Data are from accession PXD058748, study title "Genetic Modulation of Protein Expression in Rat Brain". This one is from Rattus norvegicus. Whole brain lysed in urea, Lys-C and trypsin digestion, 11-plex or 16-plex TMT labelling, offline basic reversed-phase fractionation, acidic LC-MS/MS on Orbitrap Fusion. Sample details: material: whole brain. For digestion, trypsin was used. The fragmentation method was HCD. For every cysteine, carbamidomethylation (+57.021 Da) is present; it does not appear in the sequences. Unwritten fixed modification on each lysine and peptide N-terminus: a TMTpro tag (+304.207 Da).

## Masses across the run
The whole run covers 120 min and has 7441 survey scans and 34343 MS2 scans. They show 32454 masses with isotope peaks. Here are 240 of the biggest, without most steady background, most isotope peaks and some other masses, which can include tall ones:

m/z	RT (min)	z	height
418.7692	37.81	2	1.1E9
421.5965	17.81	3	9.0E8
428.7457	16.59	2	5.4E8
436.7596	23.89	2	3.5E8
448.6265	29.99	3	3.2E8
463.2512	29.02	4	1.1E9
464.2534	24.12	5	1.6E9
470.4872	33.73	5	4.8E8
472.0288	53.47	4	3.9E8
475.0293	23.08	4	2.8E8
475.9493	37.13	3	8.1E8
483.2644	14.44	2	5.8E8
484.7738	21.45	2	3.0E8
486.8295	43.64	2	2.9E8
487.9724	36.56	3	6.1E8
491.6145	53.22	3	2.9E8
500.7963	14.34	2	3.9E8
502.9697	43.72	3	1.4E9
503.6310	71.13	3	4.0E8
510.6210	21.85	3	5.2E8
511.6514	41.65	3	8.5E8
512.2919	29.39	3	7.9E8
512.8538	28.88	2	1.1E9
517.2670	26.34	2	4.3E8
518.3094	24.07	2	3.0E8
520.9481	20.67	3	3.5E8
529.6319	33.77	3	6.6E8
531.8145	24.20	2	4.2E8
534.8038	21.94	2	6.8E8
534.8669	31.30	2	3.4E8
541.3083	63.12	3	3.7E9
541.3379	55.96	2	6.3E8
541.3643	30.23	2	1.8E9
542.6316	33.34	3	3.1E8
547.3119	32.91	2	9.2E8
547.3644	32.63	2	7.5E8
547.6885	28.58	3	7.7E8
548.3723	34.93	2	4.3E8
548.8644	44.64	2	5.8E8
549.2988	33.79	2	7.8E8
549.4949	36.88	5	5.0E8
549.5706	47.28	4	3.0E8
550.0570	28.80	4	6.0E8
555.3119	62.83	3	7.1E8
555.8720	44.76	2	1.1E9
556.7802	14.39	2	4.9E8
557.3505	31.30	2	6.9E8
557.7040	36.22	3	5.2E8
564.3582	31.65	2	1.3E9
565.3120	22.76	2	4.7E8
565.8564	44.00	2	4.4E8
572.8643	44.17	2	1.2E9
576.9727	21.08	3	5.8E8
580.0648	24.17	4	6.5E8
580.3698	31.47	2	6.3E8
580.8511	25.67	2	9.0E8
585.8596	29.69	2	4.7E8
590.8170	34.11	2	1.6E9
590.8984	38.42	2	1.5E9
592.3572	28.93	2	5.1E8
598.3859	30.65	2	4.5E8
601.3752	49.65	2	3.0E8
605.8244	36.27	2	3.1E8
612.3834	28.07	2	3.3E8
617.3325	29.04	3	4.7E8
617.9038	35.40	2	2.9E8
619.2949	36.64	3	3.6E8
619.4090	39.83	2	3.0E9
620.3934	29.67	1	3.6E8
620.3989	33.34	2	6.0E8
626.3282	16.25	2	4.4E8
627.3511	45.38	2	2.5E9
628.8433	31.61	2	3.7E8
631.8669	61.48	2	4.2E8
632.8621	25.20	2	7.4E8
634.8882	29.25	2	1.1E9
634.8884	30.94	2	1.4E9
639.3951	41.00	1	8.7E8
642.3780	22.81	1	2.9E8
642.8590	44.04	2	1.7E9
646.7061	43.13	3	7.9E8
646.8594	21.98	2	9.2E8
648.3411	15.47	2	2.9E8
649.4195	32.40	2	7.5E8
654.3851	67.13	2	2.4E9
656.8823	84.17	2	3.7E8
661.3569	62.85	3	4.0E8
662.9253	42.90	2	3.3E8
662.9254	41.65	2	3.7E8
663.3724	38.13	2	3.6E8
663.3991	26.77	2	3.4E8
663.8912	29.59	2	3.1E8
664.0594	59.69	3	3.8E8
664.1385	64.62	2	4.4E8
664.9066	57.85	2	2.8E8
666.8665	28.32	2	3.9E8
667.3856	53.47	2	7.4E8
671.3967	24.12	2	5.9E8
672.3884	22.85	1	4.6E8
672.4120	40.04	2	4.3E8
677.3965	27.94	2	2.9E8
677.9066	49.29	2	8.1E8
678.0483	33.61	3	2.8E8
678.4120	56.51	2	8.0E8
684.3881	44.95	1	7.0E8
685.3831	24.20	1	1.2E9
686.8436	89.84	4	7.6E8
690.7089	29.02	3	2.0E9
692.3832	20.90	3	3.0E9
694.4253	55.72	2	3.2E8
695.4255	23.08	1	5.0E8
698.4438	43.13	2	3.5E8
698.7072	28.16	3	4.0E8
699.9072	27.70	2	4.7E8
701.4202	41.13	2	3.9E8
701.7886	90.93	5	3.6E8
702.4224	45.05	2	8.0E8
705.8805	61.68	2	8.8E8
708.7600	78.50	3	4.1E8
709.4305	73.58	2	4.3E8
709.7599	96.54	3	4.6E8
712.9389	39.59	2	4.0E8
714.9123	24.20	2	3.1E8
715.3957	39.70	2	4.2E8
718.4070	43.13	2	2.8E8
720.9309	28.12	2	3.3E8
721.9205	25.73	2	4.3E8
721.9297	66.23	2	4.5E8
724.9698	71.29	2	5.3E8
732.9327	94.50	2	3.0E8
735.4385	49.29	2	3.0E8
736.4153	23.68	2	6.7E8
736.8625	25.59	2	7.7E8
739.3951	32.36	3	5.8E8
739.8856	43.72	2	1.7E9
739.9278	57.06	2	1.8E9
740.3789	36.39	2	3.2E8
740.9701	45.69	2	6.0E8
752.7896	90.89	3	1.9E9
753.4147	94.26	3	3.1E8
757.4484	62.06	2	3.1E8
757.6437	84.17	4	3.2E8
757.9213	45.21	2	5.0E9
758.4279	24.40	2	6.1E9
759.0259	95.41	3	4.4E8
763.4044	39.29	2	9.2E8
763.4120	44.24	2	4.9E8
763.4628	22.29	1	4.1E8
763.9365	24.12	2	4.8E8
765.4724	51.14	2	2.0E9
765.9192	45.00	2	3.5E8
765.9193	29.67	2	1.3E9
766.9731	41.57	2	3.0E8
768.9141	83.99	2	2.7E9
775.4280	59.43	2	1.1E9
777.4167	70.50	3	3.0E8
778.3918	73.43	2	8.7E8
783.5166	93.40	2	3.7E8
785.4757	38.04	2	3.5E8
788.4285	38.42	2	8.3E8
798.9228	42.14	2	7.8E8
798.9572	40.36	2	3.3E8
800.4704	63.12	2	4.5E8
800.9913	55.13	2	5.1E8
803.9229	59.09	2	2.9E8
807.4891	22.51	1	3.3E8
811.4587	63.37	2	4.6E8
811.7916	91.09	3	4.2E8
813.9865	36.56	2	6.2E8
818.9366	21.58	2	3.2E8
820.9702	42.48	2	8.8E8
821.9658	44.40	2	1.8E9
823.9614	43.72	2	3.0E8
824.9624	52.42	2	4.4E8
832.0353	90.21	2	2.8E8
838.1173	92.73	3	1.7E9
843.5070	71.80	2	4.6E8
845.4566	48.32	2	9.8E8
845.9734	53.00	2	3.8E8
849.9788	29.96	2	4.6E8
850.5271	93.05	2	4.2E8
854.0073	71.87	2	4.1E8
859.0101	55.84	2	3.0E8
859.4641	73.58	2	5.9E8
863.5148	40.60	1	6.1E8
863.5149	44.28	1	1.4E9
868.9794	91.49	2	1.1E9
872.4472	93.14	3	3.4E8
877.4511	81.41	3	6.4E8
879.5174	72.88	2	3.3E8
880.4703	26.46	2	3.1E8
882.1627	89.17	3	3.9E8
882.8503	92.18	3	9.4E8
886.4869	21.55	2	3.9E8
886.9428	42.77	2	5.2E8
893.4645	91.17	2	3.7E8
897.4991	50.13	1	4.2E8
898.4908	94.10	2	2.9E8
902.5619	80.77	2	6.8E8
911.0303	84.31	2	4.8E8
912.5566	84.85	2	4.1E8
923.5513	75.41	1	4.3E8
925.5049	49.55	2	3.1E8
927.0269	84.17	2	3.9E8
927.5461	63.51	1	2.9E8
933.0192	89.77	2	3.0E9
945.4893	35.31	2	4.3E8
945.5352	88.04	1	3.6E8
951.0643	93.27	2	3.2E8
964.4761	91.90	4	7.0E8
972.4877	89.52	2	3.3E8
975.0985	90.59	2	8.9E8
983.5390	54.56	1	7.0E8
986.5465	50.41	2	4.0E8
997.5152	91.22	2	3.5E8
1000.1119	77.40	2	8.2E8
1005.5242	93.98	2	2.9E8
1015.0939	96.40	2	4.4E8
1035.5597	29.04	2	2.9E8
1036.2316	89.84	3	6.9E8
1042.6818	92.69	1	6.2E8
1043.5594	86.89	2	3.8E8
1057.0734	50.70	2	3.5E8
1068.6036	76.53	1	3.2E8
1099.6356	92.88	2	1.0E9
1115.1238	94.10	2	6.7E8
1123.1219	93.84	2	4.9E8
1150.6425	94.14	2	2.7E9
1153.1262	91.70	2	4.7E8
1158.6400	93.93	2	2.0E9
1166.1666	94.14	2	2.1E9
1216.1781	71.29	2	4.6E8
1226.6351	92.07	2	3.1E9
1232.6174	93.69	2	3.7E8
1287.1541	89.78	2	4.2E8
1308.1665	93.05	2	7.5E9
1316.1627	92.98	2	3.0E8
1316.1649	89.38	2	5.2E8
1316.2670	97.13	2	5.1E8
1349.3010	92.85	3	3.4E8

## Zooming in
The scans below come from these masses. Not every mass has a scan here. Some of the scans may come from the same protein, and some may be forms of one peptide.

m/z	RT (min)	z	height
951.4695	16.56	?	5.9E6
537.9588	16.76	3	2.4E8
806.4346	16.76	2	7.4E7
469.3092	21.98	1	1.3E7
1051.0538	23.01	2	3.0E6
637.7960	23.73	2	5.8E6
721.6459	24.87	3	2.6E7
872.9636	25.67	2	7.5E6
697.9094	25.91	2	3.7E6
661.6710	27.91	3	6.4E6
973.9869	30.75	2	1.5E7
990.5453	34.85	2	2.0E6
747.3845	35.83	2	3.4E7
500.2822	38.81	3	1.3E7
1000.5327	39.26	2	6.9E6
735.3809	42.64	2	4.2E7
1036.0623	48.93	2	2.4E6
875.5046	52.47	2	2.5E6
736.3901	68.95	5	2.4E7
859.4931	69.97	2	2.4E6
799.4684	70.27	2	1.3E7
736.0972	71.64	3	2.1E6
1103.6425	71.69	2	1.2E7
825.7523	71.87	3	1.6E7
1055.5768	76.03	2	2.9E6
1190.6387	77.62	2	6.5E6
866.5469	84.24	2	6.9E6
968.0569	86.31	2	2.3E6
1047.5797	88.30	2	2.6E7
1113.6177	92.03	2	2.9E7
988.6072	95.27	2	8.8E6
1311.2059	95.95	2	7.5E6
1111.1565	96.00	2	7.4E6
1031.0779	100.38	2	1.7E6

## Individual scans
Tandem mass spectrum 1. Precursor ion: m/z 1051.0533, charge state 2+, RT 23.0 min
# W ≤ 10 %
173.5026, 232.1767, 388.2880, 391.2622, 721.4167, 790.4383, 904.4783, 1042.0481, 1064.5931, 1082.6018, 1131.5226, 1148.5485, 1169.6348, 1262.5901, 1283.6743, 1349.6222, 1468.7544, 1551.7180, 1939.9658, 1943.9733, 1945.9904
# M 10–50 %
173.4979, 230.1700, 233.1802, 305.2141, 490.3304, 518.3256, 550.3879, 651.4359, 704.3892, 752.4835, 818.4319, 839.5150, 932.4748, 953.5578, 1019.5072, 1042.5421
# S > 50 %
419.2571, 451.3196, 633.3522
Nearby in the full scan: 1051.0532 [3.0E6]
Fragment annotation:
- y1 +K, 451.3196
- y2 +V, 550.3879
- y3 +T, 651.4359
- y4 +T, 752.4835
- y5 +S, 839.5150
- y6 +N, 953.5578
- y7 +E, 1082.6018
- y8 +S, 1169.6348
- y9 +N, 1283.6743
- y11 +AN, 1468.7544
- b1 +N, 419.2571
- b2 +V, 518.3256
- b3 +D, 633.3522
- b4 +A, 704.3892
- b5 +N, 818.4319
- b6 +N, 932.4748
- b7 +S, 1019.5072
- b8 +E, 1148.5485
- b9 +N, 1262.5901
- b10 +S, 1349.6222
- b12 +TT, 1551.7180
- y7-H2O, 1064.5931
- b8-NH3, 1131.5226
- a1, 391.2622
- a2, 490.3304
- a5, 790.4383
- a6, 904.4783
- prec-H2O++, 1042.0481
- prec-NH3++, 1042.5421
- cleaved tag, 305.2141
Peptide candidates:
#1 NVDANNSENSTTVK 0.99
Protein: Bridge-like lipid transfer protein family member 1 (Bltp1, F1LVK0)

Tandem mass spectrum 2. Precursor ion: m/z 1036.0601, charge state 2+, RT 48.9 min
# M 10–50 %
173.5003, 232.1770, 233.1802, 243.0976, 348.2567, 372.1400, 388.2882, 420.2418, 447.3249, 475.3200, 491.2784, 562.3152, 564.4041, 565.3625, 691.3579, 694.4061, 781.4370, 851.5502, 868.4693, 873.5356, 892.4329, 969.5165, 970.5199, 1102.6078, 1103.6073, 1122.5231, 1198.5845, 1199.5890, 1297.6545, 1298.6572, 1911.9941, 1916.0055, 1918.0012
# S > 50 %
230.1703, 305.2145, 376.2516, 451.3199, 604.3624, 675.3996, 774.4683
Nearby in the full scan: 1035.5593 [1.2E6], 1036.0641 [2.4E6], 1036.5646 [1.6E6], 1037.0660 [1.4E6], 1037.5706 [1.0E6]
Fragment annotation:
- y1 +K, 451.3199
- y2 +N, 565.3625
- y3 +E, 694.4061
- y4 +S, 781.4370
- y5 +S, 868.4693
- y6 +T, 969.5165
- y8 +ND, 1198.5845
- y9 +V, 1297.6545
- b1 +A, 376.2516
- b2 +V, 475.3200
- b3 +E, 604.3624
- b4 +A, 675.3996
- b5 +V, 774.4683
- b6 +V, 873.5356
- b8 +ND, 1102.6078
- a1, 348.2567
- a2, 447.3249
- cleaved tag, 305.2145
- y6 isotope, 970.5199
- b8 isotope, 1103.6073
- y8 isotope, 1199.5890
Peptide candidates:
#1 AVEAVVNDTSSENK 0.99
Protein: HEAT repeat containing 5B (Heatr5b, A0ABK0LGW6)

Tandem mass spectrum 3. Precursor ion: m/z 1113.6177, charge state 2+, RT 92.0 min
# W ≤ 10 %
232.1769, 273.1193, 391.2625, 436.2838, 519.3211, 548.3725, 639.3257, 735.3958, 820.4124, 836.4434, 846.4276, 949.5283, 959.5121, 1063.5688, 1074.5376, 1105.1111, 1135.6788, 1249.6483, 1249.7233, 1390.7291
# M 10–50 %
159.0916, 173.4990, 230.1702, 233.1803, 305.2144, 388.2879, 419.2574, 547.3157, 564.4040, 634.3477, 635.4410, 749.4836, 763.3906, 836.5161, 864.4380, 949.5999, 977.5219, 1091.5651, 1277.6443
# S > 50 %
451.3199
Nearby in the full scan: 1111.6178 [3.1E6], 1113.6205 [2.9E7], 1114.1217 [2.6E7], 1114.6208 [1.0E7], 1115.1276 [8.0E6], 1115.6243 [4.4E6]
Fragment annotation:
- y1 +K, 451.3199
- y2 +I, 564.4040
- y3 +A, 635.4410
- y4 +N, 749.4836
- y5 +S, 836.5161
- y6 +L, 949.5999
- y7 +W, 1135.6788
- y8 +N, 1249.7233
- b1 +N, 419.2574
- b2 +Q, 547.3157
- b3 +S, 634.3477
- b4 +E, 763.3906
- b5 +T, 864.4380
- b6 +L, 977.5219
- b7 +N, 1091.5651
- b8 +W, 1277.6443
- b9 +L, 1390.7291
- b5-H2O, 846.4276
- b6-H2O, 959.5121
- b7-NH3, 1074.5376
- a1, 391.2625
- a2, 519.3211
- a4, 735.3958
- a5, 836.4434
- a6, 949.5283
- a7, 1063.5688
- a8, 1249.6483
- prec-NH3++, 1105.1111
- internal SNA, 273.1193
- imm. W, 159.0916
- cleaved tag, 305.2144
Peptide candidates:
#1 NQSETLNWLSNAIK 0.99
Protein: Cytoskeleton-associated protein 5 (Ckap5, A0A8I6ALB1)

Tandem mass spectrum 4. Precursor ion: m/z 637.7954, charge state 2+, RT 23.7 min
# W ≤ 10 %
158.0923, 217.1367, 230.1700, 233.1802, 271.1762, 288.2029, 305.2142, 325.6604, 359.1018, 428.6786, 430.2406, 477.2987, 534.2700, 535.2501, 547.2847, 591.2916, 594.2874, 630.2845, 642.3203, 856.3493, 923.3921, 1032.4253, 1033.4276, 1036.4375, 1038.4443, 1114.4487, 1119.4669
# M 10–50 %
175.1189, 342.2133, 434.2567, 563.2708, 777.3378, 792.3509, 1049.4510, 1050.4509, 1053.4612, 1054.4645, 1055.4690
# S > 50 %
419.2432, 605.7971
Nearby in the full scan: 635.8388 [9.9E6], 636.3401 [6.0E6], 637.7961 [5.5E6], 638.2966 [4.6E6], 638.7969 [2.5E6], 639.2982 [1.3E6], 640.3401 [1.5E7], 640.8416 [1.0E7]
Fragment annotation:
- y1 +R, 175.1189
- y2 +L, 288.2029
- y3 +M, 419.2432
- y4 +D, 534.2700
- b1 +E, 434.2567
- b2 +C, 594.2874
- b4 +M[Oxidation]D, 856.3493
- y1-NH3, 158.0923
- y2-NH3, 271.1762
- y6-CH4SO, 777.3378
- b4-CH4SO, 792.3509
- b5-CH4SO, 923.3921
- prec-CH4SO++, 605.7971
- cleaved tag, 305.2142
Peptide candidates:
#1 ECM[Oxidation]DMLR 0.99
Protein: Glutaminase kidney isoform, mitochondrial (Gls, P13264)

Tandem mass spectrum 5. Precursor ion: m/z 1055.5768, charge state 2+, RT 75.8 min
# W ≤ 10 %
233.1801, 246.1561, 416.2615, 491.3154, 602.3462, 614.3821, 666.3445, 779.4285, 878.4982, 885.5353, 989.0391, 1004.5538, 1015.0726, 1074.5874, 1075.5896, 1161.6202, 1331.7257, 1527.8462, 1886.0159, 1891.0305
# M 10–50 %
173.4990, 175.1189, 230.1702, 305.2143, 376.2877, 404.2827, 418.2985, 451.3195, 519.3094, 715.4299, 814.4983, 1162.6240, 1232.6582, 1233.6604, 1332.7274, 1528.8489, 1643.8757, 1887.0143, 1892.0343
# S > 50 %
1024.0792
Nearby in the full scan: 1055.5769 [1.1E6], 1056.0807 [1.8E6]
Fragment annotation:
- y1 +R, 175.1189
- y2 +A, 246.1561
- y4 +GI, 416.2615
- y12, 1074.5874
- y13 +S, 1161.6202
- y14 +A, 1232.6582
- y15 +V, 1331.7257
- b1 +V, 404.2827
- b2 +D, 519.3094
- b3 +M[Oxidation], 666.3445
- b4 +L, 779.4285
- b5 +V, 878.4982
- y17-CH4SO, 1527.8462
- b3-CH4SO, 602.3462
- b4-CH4SO, 715.4299
- b5-CH4SO, 814.4983
- b6-CH4SO, 885.5353
- a1, 376.2877
- a2, 491.3154
- cleaved tag, 305.2143
- y12 isotope, 1075.5896
Peptide candidates:
#1 VDM[Oxidation]LVASAGTGGTITGIAR 0.99
Protein: Cystathionine beta-synthase (Cbs, P32232)

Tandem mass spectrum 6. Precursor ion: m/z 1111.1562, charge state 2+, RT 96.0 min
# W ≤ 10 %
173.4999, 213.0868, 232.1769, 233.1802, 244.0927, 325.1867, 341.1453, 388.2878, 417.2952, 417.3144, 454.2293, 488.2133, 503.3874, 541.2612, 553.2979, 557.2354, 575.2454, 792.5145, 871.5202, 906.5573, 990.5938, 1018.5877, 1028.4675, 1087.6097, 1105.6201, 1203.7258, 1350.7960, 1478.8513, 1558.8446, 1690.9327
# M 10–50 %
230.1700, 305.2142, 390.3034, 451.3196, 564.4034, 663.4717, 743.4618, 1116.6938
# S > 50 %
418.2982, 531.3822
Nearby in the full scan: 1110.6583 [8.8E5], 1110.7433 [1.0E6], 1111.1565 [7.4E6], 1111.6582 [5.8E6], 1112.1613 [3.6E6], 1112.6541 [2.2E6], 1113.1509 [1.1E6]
Fragment annotation:
- y1 +K, 451.3196
- y2 +L, 564.4034
- y3 +V, 663.4717
- y4 +E, 792.5145
- y5 +N, 906.5573
- y7 +PL, 1116.6938
- y8 +S, 1203.7258
- y9 +F, 1350.7960
- y10 +Q, 1478.8513
- y12 +PD, 1690.9327
- b1 +I, 418.2982
- b2 +L, 531.3822
- b4 +PD, 743.4618
- b5 +Q, 871.5202
- b6 +F, 1018.5877
- b7 +S, 1105.6201
- b11, 1558.8446
- b7-H2O, 1087.6097
- a1, 390.3034
- a2, 503.3874
- a6, 990.5938
- internal PD, 213.0868
- internal DQ, 244.0927
- internal PLN, 325.1867
- internal PDQ, 341.1453
- internal LPDQ, 454.2293
- internal PDQF, 488.2133
- internal PLNEV, 553.2979
- internal PDQFS, 575.2454
- cleaved tag, 305.2142
Peptide candidates:
#1 ILPDQFSPLNEVLK 0.99
Protein: DmX-like protein 1 (Dmxl1, A0A8I5ZU67)

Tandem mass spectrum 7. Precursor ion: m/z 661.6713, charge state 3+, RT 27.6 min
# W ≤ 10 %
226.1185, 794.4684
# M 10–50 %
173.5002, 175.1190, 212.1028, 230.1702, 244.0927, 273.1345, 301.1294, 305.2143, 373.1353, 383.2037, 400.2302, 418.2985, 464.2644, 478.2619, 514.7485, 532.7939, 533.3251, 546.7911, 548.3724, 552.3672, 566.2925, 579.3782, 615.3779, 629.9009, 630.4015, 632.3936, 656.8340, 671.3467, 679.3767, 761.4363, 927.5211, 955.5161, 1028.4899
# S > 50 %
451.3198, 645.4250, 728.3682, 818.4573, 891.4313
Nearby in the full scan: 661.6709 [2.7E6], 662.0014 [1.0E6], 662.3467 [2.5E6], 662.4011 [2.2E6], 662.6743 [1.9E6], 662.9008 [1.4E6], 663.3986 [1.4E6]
Fragment annotation:
- y1 +R, 175.1190
- y3 +PQ, 400.2302
- y6 +PSS, 671.3467
- y7 +G, 728.3682
- y8 +Y, 891.4313
- y9 +H, 1028.4899
- y9++, 514.7485
- b1 +I, 418.2985
- b2 +D, 533.3251
- b3 +V, 632.3936
- b4 +E, 761.4363
- b5 +G, 818.4573
- b6 +H, 955.5161
- b6++, 478.2619
- b7++ +H, 546.7911
- b9++ +YG, 656.8340
- y3-NH3, 383.2037
- a6, 927.5211
- internal PQ, 226.1185
- internal HY-CO, 273.1345
- internal HY, 301.1294
- cleaved tag, 305.2143
Peptide candidates:
#1 IDVEGHHYGPSSPQR 0.99
Protein: Glycerophosphocholine cholinephosphodiesterase ENPP6 (Enpp6, B0BND0)

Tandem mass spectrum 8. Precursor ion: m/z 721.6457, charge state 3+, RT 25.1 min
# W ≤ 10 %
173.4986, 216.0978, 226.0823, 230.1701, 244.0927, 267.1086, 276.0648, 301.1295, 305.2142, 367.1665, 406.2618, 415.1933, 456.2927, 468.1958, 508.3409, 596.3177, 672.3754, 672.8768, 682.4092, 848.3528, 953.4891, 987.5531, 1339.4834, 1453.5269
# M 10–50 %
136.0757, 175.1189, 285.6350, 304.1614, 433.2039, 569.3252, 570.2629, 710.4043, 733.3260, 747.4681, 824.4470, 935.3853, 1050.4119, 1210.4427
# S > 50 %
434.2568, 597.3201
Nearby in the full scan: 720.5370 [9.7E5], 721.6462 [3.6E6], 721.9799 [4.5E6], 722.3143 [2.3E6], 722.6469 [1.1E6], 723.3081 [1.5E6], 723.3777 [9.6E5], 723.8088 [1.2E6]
Fragment annotation:
- y1 +R, 175.1189
- y2 +E, 304.1614
- y3 +E, 433.2039
- y4 +H, 570.2629
- y4++, 285.6350
- y5 +Y, 733.3260
- y5++, 367.1665
- y6 +D, 848.3528
- y7 +S, 935.3853
- y7++, 468.1958
- y8 +D, 1050.4119
- y9 +C, 1210.4427
- y10 +E, 1339.4834
- y11 +N, 1453.5269
- b1 +E, 434.2568
- b2 +Y, 597.3201
- b3 +I, 710.4043
- b4 +N, 824.4470
- b5 +E, 953.4891
- y3-H2O, 415.1933
- a1, 406.2618
- a2, 569.3252
- a3, 682.4092
- internal NE-CO, 216.0978
- internal NE-H2O, 226.0823
- internal NE, 244.0927
- internal HE, 267.1086
- internal CD, 276.0648
- internal YH, 301.1295
- imm. Y, 136.0757
- cleaved tag, 305.2142
Peptide candidates:
#1 EYINECDSDYHEER 0.99
Protein: ubiquitinyl hydrolase 1 (Usp9x, A0A0G2K2C7)

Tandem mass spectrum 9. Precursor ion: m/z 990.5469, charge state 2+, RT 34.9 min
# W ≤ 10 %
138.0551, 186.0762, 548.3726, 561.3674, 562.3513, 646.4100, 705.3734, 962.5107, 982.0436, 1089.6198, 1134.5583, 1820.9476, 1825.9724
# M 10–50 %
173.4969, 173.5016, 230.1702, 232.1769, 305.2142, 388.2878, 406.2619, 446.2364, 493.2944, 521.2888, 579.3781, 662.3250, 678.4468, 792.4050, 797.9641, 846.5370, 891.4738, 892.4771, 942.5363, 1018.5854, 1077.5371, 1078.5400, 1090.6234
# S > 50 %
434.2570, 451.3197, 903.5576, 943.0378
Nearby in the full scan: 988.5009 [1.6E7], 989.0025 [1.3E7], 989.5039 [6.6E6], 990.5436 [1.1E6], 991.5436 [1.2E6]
Fragment annotation:
- y1 +K, 451.3197
- y2 +Q, 579.3781
- y3 +V, 678.4468
- y5 +PA, 846.5370
- y6 +G, 903.5576
- y7 +D, 1018.5854
- y8 +A, 1089.6198
- b1 +E, 434.2570
- b2 +S, 521.2888
- b4 +PS, 705.3734
- b5 +S, 792.4050
- b6 +V, 891.4738
- b7 +A, 962.5107
- b8 +D, 1077.5371
- b9 +G, 1134.5583
- y2-H2O, 561.3674
- y2-NH3, 562.3513
- a1, 406.2619
- a2, 493.2944
- prec-NH3++, 982.0436
- cleaved tag, 305.2142
- b8 isotope, 1078.5400
Peptide candidates:
#1 ESPSSVADGPAVQK 0.99
Protein: Bridge-like lipid transfer protein family member 1 (Bltp1, F1LVK0)

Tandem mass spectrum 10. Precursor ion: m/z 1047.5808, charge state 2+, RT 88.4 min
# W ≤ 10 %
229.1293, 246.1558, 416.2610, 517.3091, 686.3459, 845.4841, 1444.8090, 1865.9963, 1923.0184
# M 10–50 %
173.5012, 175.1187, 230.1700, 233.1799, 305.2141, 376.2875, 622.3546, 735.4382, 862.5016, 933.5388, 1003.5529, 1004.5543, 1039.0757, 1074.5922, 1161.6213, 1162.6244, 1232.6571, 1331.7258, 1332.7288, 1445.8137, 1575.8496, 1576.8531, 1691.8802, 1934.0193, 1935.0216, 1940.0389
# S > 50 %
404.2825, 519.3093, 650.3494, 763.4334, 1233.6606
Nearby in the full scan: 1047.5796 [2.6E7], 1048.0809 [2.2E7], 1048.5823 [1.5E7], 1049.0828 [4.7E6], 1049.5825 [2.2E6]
Against scan 5, the neutral mass is about 15.99 Da lighter. Recurring here: scan 5's b2, y1, y2, y4, y12, y13, y14 and y15. Moved by the same mass: that scan's b3 to 650.3494, b4 to 763.4334, b5 to 862.5016.
Fragment annotation:
- y1 +R, 175.1187
- y2 +A, 246.1558
- y4 +GI, 416.2610
- y5 +T, 517.3091
- y9, 845.4841
- y11 +GT, 1003.5529
- y12 +A, 1074.5922
- y13 +S, 1161.6213
- y14 +A, 1232.6571
- y15 +V, 1331.7258
- y16 +L, 1444.8090
- y17 +M, 1575.8496
- b1 +V, 404.2825
- b2 +D, 519.3093
- b3 +M, 650.3494
- b4 +L, 763.4334
- b5 +V, 862.5016
- b6 +A, 933.5388
- y2-NH3, 229.1293
- a1, 376.2875
- a3, 622.3546
- a4, 735.4382
- prec-NH3++, 1039.0757
- cleaved tag, 305.2141
- y11 isotope, 1004.5543
- y13 isotope, 1162.6244
- y15 isotope, 1332.7288
Peptide candidates:
#1 VDMLVASAGTGGTITGIAR 0.99
Protein: Cystathionine beta-synthase (Cbs, P32232)

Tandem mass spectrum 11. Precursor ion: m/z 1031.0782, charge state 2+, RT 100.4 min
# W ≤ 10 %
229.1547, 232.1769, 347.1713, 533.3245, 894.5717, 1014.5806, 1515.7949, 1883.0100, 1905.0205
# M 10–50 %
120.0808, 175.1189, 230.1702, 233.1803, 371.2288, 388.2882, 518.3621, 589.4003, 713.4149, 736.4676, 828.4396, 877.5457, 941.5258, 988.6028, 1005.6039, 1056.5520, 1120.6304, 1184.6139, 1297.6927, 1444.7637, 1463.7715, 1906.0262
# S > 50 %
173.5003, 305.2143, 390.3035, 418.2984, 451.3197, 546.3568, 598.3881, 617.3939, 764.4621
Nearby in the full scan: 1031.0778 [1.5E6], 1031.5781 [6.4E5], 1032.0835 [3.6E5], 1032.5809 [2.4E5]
Fragment annotation:
- y1 +K, 451.3197
- y2 +F, 598.3881
- y3 +D, 713.4149
- y4 +D, 828.4396
- y5 +L, 941.5258
- y6 +D, 1056.5520
- y7 +Q, 1184.6139
- y8 +L, 1297.6927
- y9 +F, 1444.7637
- y10 +A, 1515.7949
- b1 +L, 418.2984
- b2 +Q, 546.3568
- b3 +A, 617.3939
- b4 +F, 764.4621
- b5 +L, 877.5457
- b6 +Q, 1005.6039
- b7 +D, 1120.6304
- b10 +LDD, 1463.7715
- a1, 390.3035
- a2, 518.3621
- a3, 589.4003
- a4, 736.4676
- internal QAF, 347.1713
- imm. F, 120.0808
- cleaved tag, 305.2143
Peptide candidates:
#1 LQAFLQDLDDFK 0.99
Protein: Spectrin beta chain (LOC314251, A6HCB4)

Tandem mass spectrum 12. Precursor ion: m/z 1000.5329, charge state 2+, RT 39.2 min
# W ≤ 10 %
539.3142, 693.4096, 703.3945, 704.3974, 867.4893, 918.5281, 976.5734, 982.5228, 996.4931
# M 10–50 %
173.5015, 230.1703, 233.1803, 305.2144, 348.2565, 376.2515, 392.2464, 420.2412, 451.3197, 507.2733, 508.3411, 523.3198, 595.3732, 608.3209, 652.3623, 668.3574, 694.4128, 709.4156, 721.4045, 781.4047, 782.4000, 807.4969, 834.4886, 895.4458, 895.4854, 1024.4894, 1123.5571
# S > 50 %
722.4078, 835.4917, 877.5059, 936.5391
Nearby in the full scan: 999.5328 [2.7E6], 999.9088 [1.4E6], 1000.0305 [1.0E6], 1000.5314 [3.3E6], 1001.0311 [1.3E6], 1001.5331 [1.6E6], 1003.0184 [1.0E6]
Fragment annotation:
- y1 +K, 451.3197
- y2 +G, 508.3411
- y3 +S, 595.3732
- y4 +N, 709.4156
- y6 +PA, 877.5059
- y7 +V, 976.5734
- b1 +A, 376.2515
- b2 +F, 523.3198
- b3 +E, 652.3623
- b4 +E, 781.4047
- b5 +N, 895.4458
- b6 +E, 1024.4894
- b7 +V, 1123.5571
- a1, 348.2565
- a6, 996.4931
- cleaved tag, 305.2144
Peptide candidates:
#1 AFEENEVPANSGK 0.99
Protein: Oxysterol-binding protein-related protein 1 (Osbpl1a, Q8K4M9)

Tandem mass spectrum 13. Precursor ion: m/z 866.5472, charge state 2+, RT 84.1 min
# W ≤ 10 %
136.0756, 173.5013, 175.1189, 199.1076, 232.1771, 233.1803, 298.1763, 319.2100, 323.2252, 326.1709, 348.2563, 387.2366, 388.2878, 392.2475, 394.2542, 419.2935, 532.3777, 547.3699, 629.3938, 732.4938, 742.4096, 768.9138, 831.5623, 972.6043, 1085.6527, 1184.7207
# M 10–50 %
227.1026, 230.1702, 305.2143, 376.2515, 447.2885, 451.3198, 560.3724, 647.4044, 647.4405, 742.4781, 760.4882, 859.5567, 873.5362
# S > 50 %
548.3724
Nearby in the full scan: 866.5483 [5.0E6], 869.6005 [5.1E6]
Fragment annotation:
- y1 +K, 451.3198
- y2 +P, 548.3724
- y3 +V, 647.4405
- y5 +PE, 873.5362
- y6 +V, 972.6043
- b1 +A, 376.2515
- b2 +A, 447.2885
- b3 +I, 560.3724
- b4 +S, 647.4044
- b5 +L, 760.4882
- b6 +V, 859.5567
- b8 +PE, 1085.6527
- b9 +V, 1184.7207
- b4-H2O, 629.3938
- b5-H2O, 742.4781
- a1, 348.2563
- a2, 419.2935
- a3, 532.3777
- a5, 732.4938
- a6, 831.5623
- internal PE-CO, 199.1076
- internal PE, 227.1026
- internal VPE, 326.1709
- cleaved tag, 305.2143
Peptide candidates:
#1 AAISLVPEVPK 0.99
Protein: VPS35 endosomal protein-sorting factor-like (Vps35l, Q5XI83)

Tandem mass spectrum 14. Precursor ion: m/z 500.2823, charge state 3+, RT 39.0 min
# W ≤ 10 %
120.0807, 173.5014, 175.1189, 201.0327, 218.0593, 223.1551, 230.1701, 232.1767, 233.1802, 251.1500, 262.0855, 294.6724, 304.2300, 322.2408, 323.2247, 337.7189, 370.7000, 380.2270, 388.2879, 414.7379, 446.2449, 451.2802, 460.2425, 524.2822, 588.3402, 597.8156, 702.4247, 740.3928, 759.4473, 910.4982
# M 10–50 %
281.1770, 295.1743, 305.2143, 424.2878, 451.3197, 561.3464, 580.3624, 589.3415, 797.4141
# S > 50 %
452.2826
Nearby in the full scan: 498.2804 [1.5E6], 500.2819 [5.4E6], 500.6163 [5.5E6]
Fragment annotation:
- y1 +K, 451.3197
- y2 +E, 580.3624
- y3 +C, 740.3928
- y3++, 370.7000
- y4 +G, 797.4141
- y5 +I, 910.4982
- y6++ +H, 524.2822
- b1 +F, 452.2826
- b2 +H, 589.3415
- b2++, 295.1743
- b3 +I, 702.4247
- b4 +G, 759.4473
- b4++, 380.2270
- b5++ +C, 460.2425
- a1, 424.2878
- a2, 561.3464
- internal GC, 218.0593
- internal HI-CO, 223.1551
- internal HI, 251.1500
- imm. F, 120.0807
- cleaved tag, 305.2143
Peptide candidates:
#1 FHIGCEK 0.99
Protein: ubiquitinyl hydrolase 1 (Usp9x, A0A0G2K2C7)

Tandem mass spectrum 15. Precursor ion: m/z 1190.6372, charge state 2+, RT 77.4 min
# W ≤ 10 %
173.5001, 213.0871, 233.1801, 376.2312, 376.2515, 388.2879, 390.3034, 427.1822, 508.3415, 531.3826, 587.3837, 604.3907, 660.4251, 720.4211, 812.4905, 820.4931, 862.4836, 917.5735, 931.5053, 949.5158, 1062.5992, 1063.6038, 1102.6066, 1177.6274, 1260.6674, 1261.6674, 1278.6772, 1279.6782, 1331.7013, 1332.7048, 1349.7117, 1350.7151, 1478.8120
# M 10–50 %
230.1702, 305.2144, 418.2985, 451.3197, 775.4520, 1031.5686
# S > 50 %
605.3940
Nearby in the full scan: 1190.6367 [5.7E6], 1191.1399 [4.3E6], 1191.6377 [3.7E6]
Fragment annotation:
- y1 +K, 451.3197
- y2 +G, 508.3415
- y3 +P, 605.3940
- y4 +D, 720.4211
- y7 +PDV, 1031.5686
- y8 +A, 1102.6066
- b1 +L, 418.2985
- b2 +L, 531.3826
- b3 +E, 660.4251
- b4 +D, 775.4520
- b5 +S, 862.4836
- b6 +S, 949.5158
- b7 +L, 1062.5992
- b8 +D, 1177.6274
- b9 +T, 1278.6772
- b10 +A, 1349.7117
- y3-H2O, 587.3837
- b6-H2O, 931.5053
- b9-H2O, 1260.6674
- b10-H2O, 1331.7013
- a1, 390.3034
- internal PD, 213.0871
- internal PDVD, 427.1822
- cleaved tag, 305.2144
- b7 isotope, 1063.6038
- b9-H2O isotope, 1261.6674
- b9 isotope, 1279.6782
- b10-H2O isotope, 1332.7048
Peptide candidates:
#1 LLEDSSLDTAPDVDPGK 0.99
Protein: RAS protein activator like 1 (Rasal1, D3ZHY9)

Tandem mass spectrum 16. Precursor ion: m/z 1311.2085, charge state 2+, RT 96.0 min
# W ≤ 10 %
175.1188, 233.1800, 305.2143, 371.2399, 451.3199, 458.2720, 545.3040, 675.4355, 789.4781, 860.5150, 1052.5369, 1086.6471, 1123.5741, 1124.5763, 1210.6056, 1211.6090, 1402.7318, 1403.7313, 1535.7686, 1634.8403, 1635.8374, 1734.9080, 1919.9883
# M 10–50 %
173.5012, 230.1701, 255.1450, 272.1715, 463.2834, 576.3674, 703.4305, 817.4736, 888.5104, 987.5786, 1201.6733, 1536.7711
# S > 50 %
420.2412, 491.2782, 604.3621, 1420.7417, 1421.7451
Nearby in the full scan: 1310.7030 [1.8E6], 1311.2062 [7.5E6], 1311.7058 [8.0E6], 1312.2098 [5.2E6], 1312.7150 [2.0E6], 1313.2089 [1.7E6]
Fragment annotation:
- y1 +R, 175.1188
- y2 +P, 272.1715
- y3 +V, 371.2399
- y4 +S, 458.2720
- y5 +S, 545.3040
- y10, 1052.5369
- y11 +A, 1123.5741
- y12 +S, 1210.6056
- y14 +PL, 1420.7417
- y15 +D, 1535.7686
- y16 +V, 1634.8403
- b1 +D, 420.2412
- b2 +A, 491.2782
- b3 +L, 604.3621
- b4 +V, 703.4305
- b5 +N, 817.4736
- b6 +A, 888.5104
- b7 +V, 987.5786
- b8 +V, 1086.6471
- b9 +D, 1201.6733
- y2-NH3, 255.1450
- y14-H2O, 1402.7318
- a2, 463.2834
- a3, 576.3674
- a4, 675.4355
- a5, 789.4781
- a6, 860.5150
- cleaved tag, 305.2143
- y11 isotope, 1124.5763
- y12 isotope, 1211.6090
- y14-H2O isotope, 1403.7313
- y14 isotope, 1421.7451
- y16 isotope, 1635.8374
Peptide candidates:
#1 DALVNAVVDPLSAYSSAVSSVPR 0.99
Protein: SEC24 homolog B, COPII coat complex component (Sec24b, A0ABK0LR69)

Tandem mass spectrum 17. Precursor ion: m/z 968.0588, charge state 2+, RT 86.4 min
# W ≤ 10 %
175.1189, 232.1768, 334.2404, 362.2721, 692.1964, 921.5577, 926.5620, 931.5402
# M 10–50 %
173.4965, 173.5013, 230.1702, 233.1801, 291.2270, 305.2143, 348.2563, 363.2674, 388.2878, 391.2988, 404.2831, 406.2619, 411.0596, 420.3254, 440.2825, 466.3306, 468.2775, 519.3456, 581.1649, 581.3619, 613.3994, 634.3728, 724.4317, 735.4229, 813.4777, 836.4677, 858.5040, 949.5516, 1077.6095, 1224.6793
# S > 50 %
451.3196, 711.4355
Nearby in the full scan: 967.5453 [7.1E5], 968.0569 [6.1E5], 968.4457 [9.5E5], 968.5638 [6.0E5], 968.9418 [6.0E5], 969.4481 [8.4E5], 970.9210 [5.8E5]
Fragment annotation:
- y1 +K, 451.3196
- y3 +PY, 711.4355
- y4 +F, 858.5040
- b1 +T, 406.2619
- b2 +L, 519.3456
- b3 +D, 634.3728
- b4 +T, 735.4229
- b5 +T, 836.4677
- b6 +L, 949.5516
- b7 +Q, 1077.6095
- b8 +F, 1224.6793
- b6-H2O, 931.5402
- a6, 921.5577
- cleaved tag, 305.2143
Peptide candidates:
#1 TLDTTLQFPYK 0.99
Protein: Vav guanine nucleotide exchange factor 3 (Vav3, F1LWB1)

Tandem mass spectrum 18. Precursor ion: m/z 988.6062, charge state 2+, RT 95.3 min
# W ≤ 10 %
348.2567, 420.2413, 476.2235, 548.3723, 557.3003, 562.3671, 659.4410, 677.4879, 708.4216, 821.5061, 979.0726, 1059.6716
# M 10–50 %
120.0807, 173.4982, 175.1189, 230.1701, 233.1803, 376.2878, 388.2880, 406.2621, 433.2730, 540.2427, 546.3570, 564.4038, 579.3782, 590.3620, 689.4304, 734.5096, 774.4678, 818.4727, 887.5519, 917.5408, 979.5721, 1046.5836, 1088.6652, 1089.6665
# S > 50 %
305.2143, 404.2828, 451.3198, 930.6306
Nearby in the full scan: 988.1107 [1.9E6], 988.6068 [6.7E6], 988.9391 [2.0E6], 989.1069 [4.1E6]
Fragment annotation:
- y1 +K, 451.3198
- y2 +L, 564.4038
- y3 +L, 677.4879
- y4 +G, 734.5096
- y6 +PV, 930.6306
- y7 +E, 1059.6716
- b1 +V, 404.2828
- b2 +W, 590.3620
- b3 +V, 689.4304
- b4 +E, 818.4727
- b5 +V, 917.5408
- b6 +E, 1046.5836
- a1, 376.2878
- a2, 562.3671
- cleaved tag, 305.2143
Peptide candidates:
#1 VWVEVEPVGLLK 0.99
Protein: Cell surface glycoprotein MUC18 (Mcam, Q9EPF2)

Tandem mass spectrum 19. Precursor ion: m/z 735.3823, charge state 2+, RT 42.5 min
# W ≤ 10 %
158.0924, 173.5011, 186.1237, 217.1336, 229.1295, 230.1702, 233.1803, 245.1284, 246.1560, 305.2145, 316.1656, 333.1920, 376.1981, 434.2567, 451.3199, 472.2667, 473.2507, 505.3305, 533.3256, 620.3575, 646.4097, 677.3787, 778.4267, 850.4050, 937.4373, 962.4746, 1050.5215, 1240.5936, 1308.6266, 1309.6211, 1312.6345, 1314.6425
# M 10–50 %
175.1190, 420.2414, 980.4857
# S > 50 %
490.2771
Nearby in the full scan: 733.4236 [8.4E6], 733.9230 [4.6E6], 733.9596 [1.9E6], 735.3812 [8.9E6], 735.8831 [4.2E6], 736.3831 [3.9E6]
Fragment annotation:
- y1 +R, 175.1190
- y2 +A, 246.1560
- y4 +PF, 490.2771
- y8, 850.4050
- y9 +S, 937.4373
- y10 +I, 1050.5215
- b1 +D, 420.2414
- b2 +I, 533.3256
- b3 +S, 620.3575
- b4 +G, 677.3787
- b5 +T, 778.4267
- b7 +SD, 980.4857
- y1-NH3, 158.0924
- y2-NH3, 229.1295
- y3-NH3, 376.1981
- y4-H2O, 472.2667
- y4-NH3, 473.2507
- b7-H2O, 962.4746
- a2, 505.3305
- internal PF-CO, 217.1336
- internal PF, 245.1284
- internal PFA, 316.1656
- cleaved tag, 305.2145
Peptide candidates:
#1 DISGTSDPFAR 0.99
Protein: RAS protein activator like 1 (Rasal1, D3ZHY9)

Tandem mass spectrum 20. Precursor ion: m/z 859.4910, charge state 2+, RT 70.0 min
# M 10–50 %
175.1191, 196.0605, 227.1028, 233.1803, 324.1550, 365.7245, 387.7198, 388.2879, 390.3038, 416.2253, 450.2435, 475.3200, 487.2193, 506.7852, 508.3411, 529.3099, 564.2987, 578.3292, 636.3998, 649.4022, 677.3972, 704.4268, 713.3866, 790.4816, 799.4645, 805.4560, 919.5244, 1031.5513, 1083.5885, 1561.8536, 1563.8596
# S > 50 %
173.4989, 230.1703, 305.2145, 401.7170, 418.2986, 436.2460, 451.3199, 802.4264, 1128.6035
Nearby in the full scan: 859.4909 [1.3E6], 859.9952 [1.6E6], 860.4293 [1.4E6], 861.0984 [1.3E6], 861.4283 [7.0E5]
Fragment annotation:
- y1 +K, 451.3199
- y2 +G, 508.3411
- y3 +Q, 636.3998
- y4 +Y, 799.4645
- b1 +L, 418.2986
- b2 +C, 578.3292
- b3 +V, 677.3972
- b4 +L, 790.4816
- b5 +E, 919.5244
- a1, 390.3038
- a3, 649.4022
- cleaved tag, 305.2145
Peptide candidates:
#1 LCVLEYQGK 0.99
Protein: Phosphatidylinositol 4,5-bisphosphate 3-kinase catalytic subunit alpha isoform (Pik3ca, A0A0G2K344)

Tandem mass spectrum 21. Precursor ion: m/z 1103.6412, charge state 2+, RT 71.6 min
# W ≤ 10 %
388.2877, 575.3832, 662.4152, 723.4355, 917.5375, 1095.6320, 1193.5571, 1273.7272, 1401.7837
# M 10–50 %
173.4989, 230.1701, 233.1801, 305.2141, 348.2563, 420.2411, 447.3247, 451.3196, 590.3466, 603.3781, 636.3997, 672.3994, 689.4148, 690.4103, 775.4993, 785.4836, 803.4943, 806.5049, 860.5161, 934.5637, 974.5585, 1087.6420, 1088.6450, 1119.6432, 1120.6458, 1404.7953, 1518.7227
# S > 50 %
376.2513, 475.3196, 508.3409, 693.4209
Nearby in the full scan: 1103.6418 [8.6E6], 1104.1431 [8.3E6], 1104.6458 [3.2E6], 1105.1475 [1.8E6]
Fragment annotation:
- y1 +K, 451.3196
- y2 +G, 508.3409
- y3 +Q, 636.3997
- y4 +G, 693.4209
- y5 +L, 806.5049
- y6 +Q, 934.5637
- y8 +GQ, 1119.6432
- b1 +A, 376.2513
- b2 +V, 475.3196
- b3 +Q, 603.3781
- b4 +S, 690.4103
- b5 +I, 803.4943
- b6 +G, 860.5161
- b7 +N, 974.5585
- b8 +L, 1087.6420
- y6-NH3, 917.5375
- b4-H2O, 672.3994
- b5-H2O, 785.4836
- a1, 348.2563
- a2, 447.3247
- a3, 575.3832
- a4, 662.4152
- a5, 775.4993
- cleaved tag, 305.2141
- b8 isotope, 1088.6450
- y8 isotope, 1120.6458
Peptide candidates:
#1 AVQSIGNLGQQLGQGK 0.99
Protein: RAS protein activator like 1 (Rasal1, D3ZHY9)
Likely also present: DGLVPLDEVSGCGTLQSR, charge 2, m/z 1104.07; its peaks: b3 590.3466, b4 689.4148, y11 1193.5571, y14 1518.7227

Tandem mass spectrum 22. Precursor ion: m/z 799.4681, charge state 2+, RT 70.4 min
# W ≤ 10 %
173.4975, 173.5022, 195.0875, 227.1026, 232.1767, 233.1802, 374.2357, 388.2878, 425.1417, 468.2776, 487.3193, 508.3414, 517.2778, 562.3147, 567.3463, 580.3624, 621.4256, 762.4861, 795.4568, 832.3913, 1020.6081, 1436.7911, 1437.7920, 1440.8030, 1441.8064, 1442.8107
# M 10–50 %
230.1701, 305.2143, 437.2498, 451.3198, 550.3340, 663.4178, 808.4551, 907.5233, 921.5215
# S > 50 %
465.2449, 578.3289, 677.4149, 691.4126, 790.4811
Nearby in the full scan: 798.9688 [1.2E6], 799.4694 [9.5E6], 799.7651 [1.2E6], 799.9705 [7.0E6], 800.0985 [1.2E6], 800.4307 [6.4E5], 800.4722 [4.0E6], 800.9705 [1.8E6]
Fragment annotation:
- y1 +K, 451.3198
- y2 +E, 580.3624
- y3 +P, 677.4149
- y4 +M, 808.4551
- y5 +V, 907.5233
- y6 +I, 1020.6081
- y7++ +I, 567.3463
- b1 +C, 465.2449
- b2 +I, 578.3289
- b3 +I, 691.4126
- b4 +V, 790.4811
- b5 +M, 921.5215
- a1, 437.2498
- a2, 550.3340
- a3, 663.4178
- a4, 762.4861
- internal PE, 227.1026
- cleaved tag, 305.2143
Peptide candidates:
#1 CIIVMPEK 0.99
Protein: Cystathionine beta-synthase (Cbs, P32232)

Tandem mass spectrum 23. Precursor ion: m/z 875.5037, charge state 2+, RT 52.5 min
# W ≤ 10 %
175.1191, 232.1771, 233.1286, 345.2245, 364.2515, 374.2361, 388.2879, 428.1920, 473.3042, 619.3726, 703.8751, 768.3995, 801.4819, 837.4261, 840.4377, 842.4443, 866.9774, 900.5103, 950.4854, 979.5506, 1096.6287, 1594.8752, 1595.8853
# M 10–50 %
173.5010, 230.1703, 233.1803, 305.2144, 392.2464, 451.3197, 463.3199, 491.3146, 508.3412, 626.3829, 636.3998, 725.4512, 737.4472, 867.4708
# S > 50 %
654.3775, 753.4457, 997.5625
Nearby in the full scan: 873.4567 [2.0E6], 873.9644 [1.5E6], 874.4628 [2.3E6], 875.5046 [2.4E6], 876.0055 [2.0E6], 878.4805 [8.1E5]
Fragment annotation:
- y1 +K, 451.3197
- y2 +G, 508.3412
- y3 +Q, 636.3998
- y4 +T, 737.4472
- y5 +Y, 900.5103
- y6 +P, 997.5625
- y7 +V, 1096.6287
- b1 +S, 392.2464
- b2 +V, 491.3146
- b3 +Y, 654.3775
- b4 +V, 753.4457
- y3-NH3, 619.3726
- y6-H2O, 979.5506
- b2-H2O, 473.3042
- a1, 364.2515
- a2, 463.3199
- a3, 626.3829
- a4, 725.4512
- cleaved tag, 305.2144
Peptide candidates:
#1 SVYVPYTQGK 0.99
Protein: Beta-secretase 1 (Bace1, P56819)

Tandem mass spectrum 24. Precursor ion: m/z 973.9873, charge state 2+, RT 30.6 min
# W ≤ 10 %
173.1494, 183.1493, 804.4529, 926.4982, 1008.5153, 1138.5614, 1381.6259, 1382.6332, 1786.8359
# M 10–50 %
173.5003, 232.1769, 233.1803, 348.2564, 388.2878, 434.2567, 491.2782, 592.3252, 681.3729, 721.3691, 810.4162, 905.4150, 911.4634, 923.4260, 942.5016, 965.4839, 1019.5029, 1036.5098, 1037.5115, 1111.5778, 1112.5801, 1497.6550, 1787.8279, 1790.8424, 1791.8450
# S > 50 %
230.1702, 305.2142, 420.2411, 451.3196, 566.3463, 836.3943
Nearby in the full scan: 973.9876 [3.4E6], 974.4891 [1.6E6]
Fragment annotation:
- y1 +K, 451.3196
- y2 +D, 566.3463
- y3 +D, 681.3729
- y4 +E, 810.4162
- y5 +T, 911.4634
- y7 +SI, 1111.5778
- b1 +D, 420.2411
- b2 +A, 491.2782
- b3 +T, 592.3252
- b4 +E, 721.3691
- b5 +D, 836.3943
- b6 +S, 923.4260
- b7 +I, 1036.5098
- b10 +TED, 1381.6259
- b6-H2O, 905.4150
- a7, 1008.5153
- cleaved tag, 305.2142
- b7 isotope, 1037.5115
- y7 isotope, 1112.5801
- b10 isotope, 1382.6332
Peptide candidates:
#1 DATEDSITEDDK 0.99
Protein: Overexpressed in colon carcinoma 1 protein homolog (P0CD96)

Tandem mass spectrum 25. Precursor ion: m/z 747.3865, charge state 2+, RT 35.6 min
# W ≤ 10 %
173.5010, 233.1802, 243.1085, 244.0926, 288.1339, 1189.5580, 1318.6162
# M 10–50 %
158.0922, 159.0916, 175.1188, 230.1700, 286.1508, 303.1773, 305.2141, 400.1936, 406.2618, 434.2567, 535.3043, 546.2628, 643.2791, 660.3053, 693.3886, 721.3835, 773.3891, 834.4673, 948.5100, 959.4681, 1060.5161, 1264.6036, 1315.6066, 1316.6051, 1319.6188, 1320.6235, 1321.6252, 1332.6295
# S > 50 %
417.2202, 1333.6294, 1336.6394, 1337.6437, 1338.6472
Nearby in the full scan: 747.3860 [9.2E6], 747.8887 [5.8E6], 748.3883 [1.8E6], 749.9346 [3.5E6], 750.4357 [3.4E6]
Fragment annotation:
- y1 +R, 175.1188
- y2 +Q, 303.1773
- y3 +N, 417.2202
- y4 +E, 546.2628
- y5 +N, 660.3053
- y6 +L, 773.3891
- y7 +W, 959.4681
- y8 +T, 1060.5161
- b1 +E, 434.2567
- b2 +T, 535.3043
- b3 +W, 721.3835
- b4 +L, 834.4673
- b5 +N, 948.5100
- y1-NH3, 158.0922
- y2-NH3, 286.1508
- y3-NH3, 400.1936
- y5-NH3, 643.2791
- a1, 406.2618
- a3, 693.3886
- internal NQ, 243.1085
- internal NE, 244.0926
- internal TW, 288.1339
- imm. W, 159.0916
- cleaved tag, 305.2141
Peptide candidates:
#1 ETWLNENQR 0.99
Protein: Spectrin beta chain (LOC314251, A6HCB4)

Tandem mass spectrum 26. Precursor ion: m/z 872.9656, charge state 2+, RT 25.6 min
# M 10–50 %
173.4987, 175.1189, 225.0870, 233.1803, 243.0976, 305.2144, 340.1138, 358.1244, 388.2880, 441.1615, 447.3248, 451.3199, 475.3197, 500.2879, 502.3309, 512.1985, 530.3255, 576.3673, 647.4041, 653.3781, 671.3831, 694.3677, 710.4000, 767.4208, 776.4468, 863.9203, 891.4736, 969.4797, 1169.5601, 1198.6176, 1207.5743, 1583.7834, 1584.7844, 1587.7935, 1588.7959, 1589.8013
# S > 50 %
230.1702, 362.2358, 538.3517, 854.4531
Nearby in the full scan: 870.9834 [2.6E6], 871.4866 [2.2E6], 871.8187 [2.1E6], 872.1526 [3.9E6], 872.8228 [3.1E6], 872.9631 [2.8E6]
Fragment annotation:
- y1 +K, 451.3199
- y2 +S, 538.3517
- y3 +D, 653.3781
- y4 +G, 710.4000
- y5 +G, 767.4208
- y6 +S, 854.4531
- y7 +D, 969.4797
- y9 +AE, 1169.5601
- b1 +G, 362.2358
- b2 +L, 475.3197
- b3 +T, 576.3673
- b4 +A, 647.4041
- b5 +E, 776.4468
- b6 +D, 891.4736
- b10, 1207.5743
- a2, 447.3248
- cleaved tag, 305.2144
Peptide candidates:
#1 GLTAEDSGGDSK 0.99
Protein: N-terminal amino-acid N(alpha)-acetyltransferase NatA (Naa10, D3ZUQ2)

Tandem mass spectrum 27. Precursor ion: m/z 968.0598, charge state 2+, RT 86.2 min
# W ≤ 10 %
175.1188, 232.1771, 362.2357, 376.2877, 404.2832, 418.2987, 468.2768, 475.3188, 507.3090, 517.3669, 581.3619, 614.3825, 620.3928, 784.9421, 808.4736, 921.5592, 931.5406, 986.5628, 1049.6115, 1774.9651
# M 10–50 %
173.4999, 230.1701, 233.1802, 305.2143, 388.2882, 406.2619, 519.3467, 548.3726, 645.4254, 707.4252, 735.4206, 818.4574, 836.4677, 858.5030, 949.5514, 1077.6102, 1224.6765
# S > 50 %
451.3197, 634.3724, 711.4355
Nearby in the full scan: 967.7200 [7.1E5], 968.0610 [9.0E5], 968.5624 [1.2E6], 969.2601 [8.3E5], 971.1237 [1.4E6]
Same precursor as scan 17 and at about the same time. Recurring here: that scan's b4, b5, b6, b7, b8, y1, y3 and y4.
Fragment annotation:
- y1 +K, 451.3197
- y2 +Y, 614.3825
- y3 +P, 711.4355
- y4 +F, 858.5030
- y5 +Q, 986.5628
- b1 +T, 406.2619
- b2 +L, 519.3467
- b3 +D, 634.3724
- b4 +T, 735.4206
- b5 +T, 836.4677
- b6 +L, 949.5514
- b7 +Q, 1077.6102
- b8 +F, 1224.6765
- b5-H2O, 818.4574
- b6-H2O, 931.5406
- a4, 707.4252
- a5, 808.4736
- a6, 921.5592
- a7, 1049.6115
- cleaved tag, 305.2143
Peptide candidates:
#1 TLDTTLQFPYK 0.99
Protein: Vav guanine nucleotide exchange factor 3 (Vav3, F1LWB1)

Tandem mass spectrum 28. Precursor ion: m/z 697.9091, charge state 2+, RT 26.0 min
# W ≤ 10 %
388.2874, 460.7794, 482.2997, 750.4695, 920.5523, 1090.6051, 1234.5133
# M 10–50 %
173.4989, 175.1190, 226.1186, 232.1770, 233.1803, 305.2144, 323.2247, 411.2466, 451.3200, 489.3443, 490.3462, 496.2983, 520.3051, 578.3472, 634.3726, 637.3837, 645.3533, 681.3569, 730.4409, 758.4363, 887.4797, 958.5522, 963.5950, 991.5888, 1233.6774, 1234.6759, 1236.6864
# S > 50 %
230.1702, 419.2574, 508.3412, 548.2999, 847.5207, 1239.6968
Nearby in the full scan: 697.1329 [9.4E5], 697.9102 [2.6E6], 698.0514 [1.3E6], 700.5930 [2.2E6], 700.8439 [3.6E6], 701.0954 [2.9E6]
Fragment annotation:
- y1 +K, 451.3200
- y2 +G, 508.3412
- y3 +E, 637.3837
- y4 +I, 750.4695
- y5 +P, 847.5207
- b1 +N, 419.2574
- b2 +E, 548.2999
- b3 +P, 645.3533
- b4 +I, 758.4363
- b5 +E, 887.4797
- y6-H2O, 958.5522
- a2, 520.3051
- a4, 730.4409
- cleaved tag, 305.2144
Peptide candidates:
#1 NEPIEGK 0.99
Protein: Intraflagellar transport protein 81 homolog (Ift81, P83829)

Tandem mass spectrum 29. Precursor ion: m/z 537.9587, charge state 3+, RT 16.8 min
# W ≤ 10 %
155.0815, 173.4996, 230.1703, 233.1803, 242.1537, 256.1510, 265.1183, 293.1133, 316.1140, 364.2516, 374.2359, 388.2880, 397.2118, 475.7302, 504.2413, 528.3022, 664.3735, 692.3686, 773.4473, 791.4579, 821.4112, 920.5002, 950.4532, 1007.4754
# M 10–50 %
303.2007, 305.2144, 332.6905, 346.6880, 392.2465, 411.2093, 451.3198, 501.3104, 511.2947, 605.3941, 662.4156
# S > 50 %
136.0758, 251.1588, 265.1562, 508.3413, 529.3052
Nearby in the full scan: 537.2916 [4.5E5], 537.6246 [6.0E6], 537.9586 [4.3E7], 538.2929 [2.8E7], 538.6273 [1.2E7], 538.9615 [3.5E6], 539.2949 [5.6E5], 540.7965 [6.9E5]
Fragment annotation:
- y1 +K, 451.3198
- y2 +G, 508.3413
- y3 +P, 605.3941
- y3++, 303.2007
- y4 +G, 662.4156
- y5 +E, 791.4579
- y6 +E, 920.5002
- b1 +S, 392.2465
- b2 +H, 529.3052
- b2++, 265.1562
- b3 +Y, 692.3686
- b3++, 346.6880
- b4 +E, 821.4112
- b4++, 411.2093
- b5 +E, 950.4532
- b5++, 475.7302
- b6 +G, 1007.4754
- b6++, 504.2413
- y5-H2O, 773.4473
- b2-H2O, 511.2947
- b2-H2O++, 256.1510
- a1, 364.2516
- a2, 501.3104
- a3, 664.3735
- internal GP, 155.0815
- internal YE-CO, 265.1183
- internal YE, 293.1133
- internal EEG, 316.1140
- imm. Y, 136.0758
- cleaved tag, 305.2144
Peptide candidates:
#1 SHYEEGPGK 0.99
Protein: Cytochrome c oxidase subunit 7C, mitochondrial (Cox7c, P80432)

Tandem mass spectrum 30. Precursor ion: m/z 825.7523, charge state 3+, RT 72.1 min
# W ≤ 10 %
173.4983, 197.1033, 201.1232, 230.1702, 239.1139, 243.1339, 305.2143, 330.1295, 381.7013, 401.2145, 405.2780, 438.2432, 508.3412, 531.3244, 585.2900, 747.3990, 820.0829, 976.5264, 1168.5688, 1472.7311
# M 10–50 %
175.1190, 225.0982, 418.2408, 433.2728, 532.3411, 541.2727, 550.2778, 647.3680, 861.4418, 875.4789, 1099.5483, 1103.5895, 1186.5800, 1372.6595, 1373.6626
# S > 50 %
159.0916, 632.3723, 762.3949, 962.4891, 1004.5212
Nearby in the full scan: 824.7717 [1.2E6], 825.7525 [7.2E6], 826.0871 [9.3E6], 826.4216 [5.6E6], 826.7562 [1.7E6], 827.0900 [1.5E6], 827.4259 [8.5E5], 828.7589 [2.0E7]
Fragment annotation:
- y1 +R, 175.1190
- y4 +GSV, 418.2408
- y5 +I, 531.3244
- y6 +T, 632.3723
- y7 +D, 747.3990
- y8 +N, 861.4418
- y9 +T, 962.4891
- y10 +H, 1099.5483
- y10++, 550.2778
- y11 +S, 1186.5800
- y12 +W, 1372.6595
- b1 +Q, 433.2728
- b2 +V, 532.3411
- b3 +D, 647.3680
- b4 +D, 762.3949
- b5 +L, 875.4789
- b6 +E, 1004.5212
- b7 +V, 1103.5895
- y4-NH3, 401.2145
- y10-H2O++, 541.2727
- y11-H2O, 1168.5688
- a1, 405.2780
- a6, 976.5264
- prec-NH3+++, 820.0829
- internal SH-CO, 197.1033
- internal SH, 225.0982
- internal HT, 239.1139
- internal LE, 243.1339
- internal VDD, 330.1295
- imm. W, 159.0916
- cleaved tag, 305.2143
- y12 isotope, 1373.6626
Peptide candidates:
#1 QVDDLEVWSHTNDTIGSVR 0.99
Protein: ubiquitinyl hydrolase 1 (Usp9x, A0A0G2K2C7)

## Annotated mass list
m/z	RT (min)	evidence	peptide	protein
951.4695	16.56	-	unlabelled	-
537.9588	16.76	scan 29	SHYEEGPGK	Cox7c
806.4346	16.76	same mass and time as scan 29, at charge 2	SHYEEGPGK	Cox7c
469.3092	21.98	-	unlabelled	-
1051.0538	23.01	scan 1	NVDANNSENSTTVK	Bltp1
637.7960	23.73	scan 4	ECM[Oxidation]DMLR	Gls
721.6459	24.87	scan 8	EYINECDSDYHEER	Usp9x
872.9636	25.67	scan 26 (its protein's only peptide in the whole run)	GLTAEDSGGDSK	Naa10 (rests on one peptide)
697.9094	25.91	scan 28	NEPIEGK	Ift81
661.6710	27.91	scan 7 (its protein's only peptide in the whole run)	IDVEGHHYGPSSPQR	Enpp6 (rests on one peptide)
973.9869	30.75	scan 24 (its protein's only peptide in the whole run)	DATEDSITEDDK	Overexpressed in colon carcinoma 1 protein homolog (P0CD96) (rests on one peptide)
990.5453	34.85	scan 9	ESPSSVADGPAVQK	Bltp1
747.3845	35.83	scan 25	ETWLNENQR	Spectrin beta chain (A6HCB4)
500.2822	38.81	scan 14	FHIGCEK	Usp9x
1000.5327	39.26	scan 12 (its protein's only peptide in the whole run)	AFEENEVPANSGK	Osbpl1a (rests on one peptide)
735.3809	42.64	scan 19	DISGTSDPFAR	Rasal1
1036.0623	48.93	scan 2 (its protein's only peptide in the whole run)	AVEAVVNDTSSENK	Heatr5b (rests on one peptide)
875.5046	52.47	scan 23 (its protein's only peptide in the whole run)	SVYVPYTQGK	Bace1 (rests on one peptide)
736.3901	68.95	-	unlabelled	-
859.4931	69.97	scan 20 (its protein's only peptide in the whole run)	LCVLEYQGK	Pik3ca (rests on one peptide)
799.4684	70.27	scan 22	CIIVMPEK	Cbs
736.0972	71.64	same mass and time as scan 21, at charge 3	AVQSIGNLGQQLGQGK	Rasal1
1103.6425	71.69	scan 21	AVQSIGNLGQQLGQGK	Rasal1
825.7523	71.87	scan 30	QVDDLEVWSHTNDTIGSVR	Usp9x
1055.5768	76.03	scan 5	VDM[Oxidation]LVASAGTGGTITGIAR	Cbs
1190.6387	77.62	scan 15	LLEDSSLDTAPDVDPGK	Rasal1
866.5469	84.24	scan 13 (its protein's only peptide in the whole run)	AAISLVPEVPK	Vps35l (rests on one peptide)
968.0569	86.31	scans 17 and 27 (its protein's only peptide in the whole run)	TLDTTLQFPYK	Vav3 (rests on one peptide)
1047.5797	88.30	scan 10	VDMLVASAGTGGTITGIAR	Cbs
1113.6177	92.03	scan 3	NQSETLNWLSNAIK	Ckap5
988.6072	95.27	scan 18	VWVEVEPVGLLK	Mcam
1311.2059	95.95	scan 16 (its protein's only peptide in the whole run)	DALVNAVVDPLSAYSSAVSSVPR	Sec24b (rests on one peptide)
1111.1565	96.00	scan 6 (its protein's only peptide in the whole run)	ILPDQFSPLNEVLK	Dmxl1 (rests on one peptide)
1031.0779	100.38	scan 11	LQAFLQDLDDFK	Spectrin beta chain (A6HCB4)

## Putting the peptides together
- Scans 1 and 9: 2 peptides of Bridge-like lipid transfer protein family member 1 (Bltp1, F1LVK0). These scans cover residues 1251-1264 and 4812-4825 of its 5042 residues.
- Scans 5, 10 and 22: 2 peptides of Cystathionine beta-synthase (Cbs, P32232). These scans cover residues 162-169 and 245-263 of its 561 residues.
- Scans 8, 14 and 30: 3 peptides of ubiquitinyl hydrolase 1 (Usp9x, A0A0G2K2C7). These scans cover residues 864-877, 903-921 and 1452-1458 of its 2559 residues.
- Scans 11 and 25: 2 peptides of Spectrin beta chain (LOC314251, A6HCB4). These scans cover residues 435-443 and 1063-1074 of its 2347 residues.
- Scans 15, 19 and 21: 3 peptides of RAS protein activator like 1 (Rasal1, D3ZHY9). These scans cover residues 149-159, 504-519 and 744-760 of its 801 residues.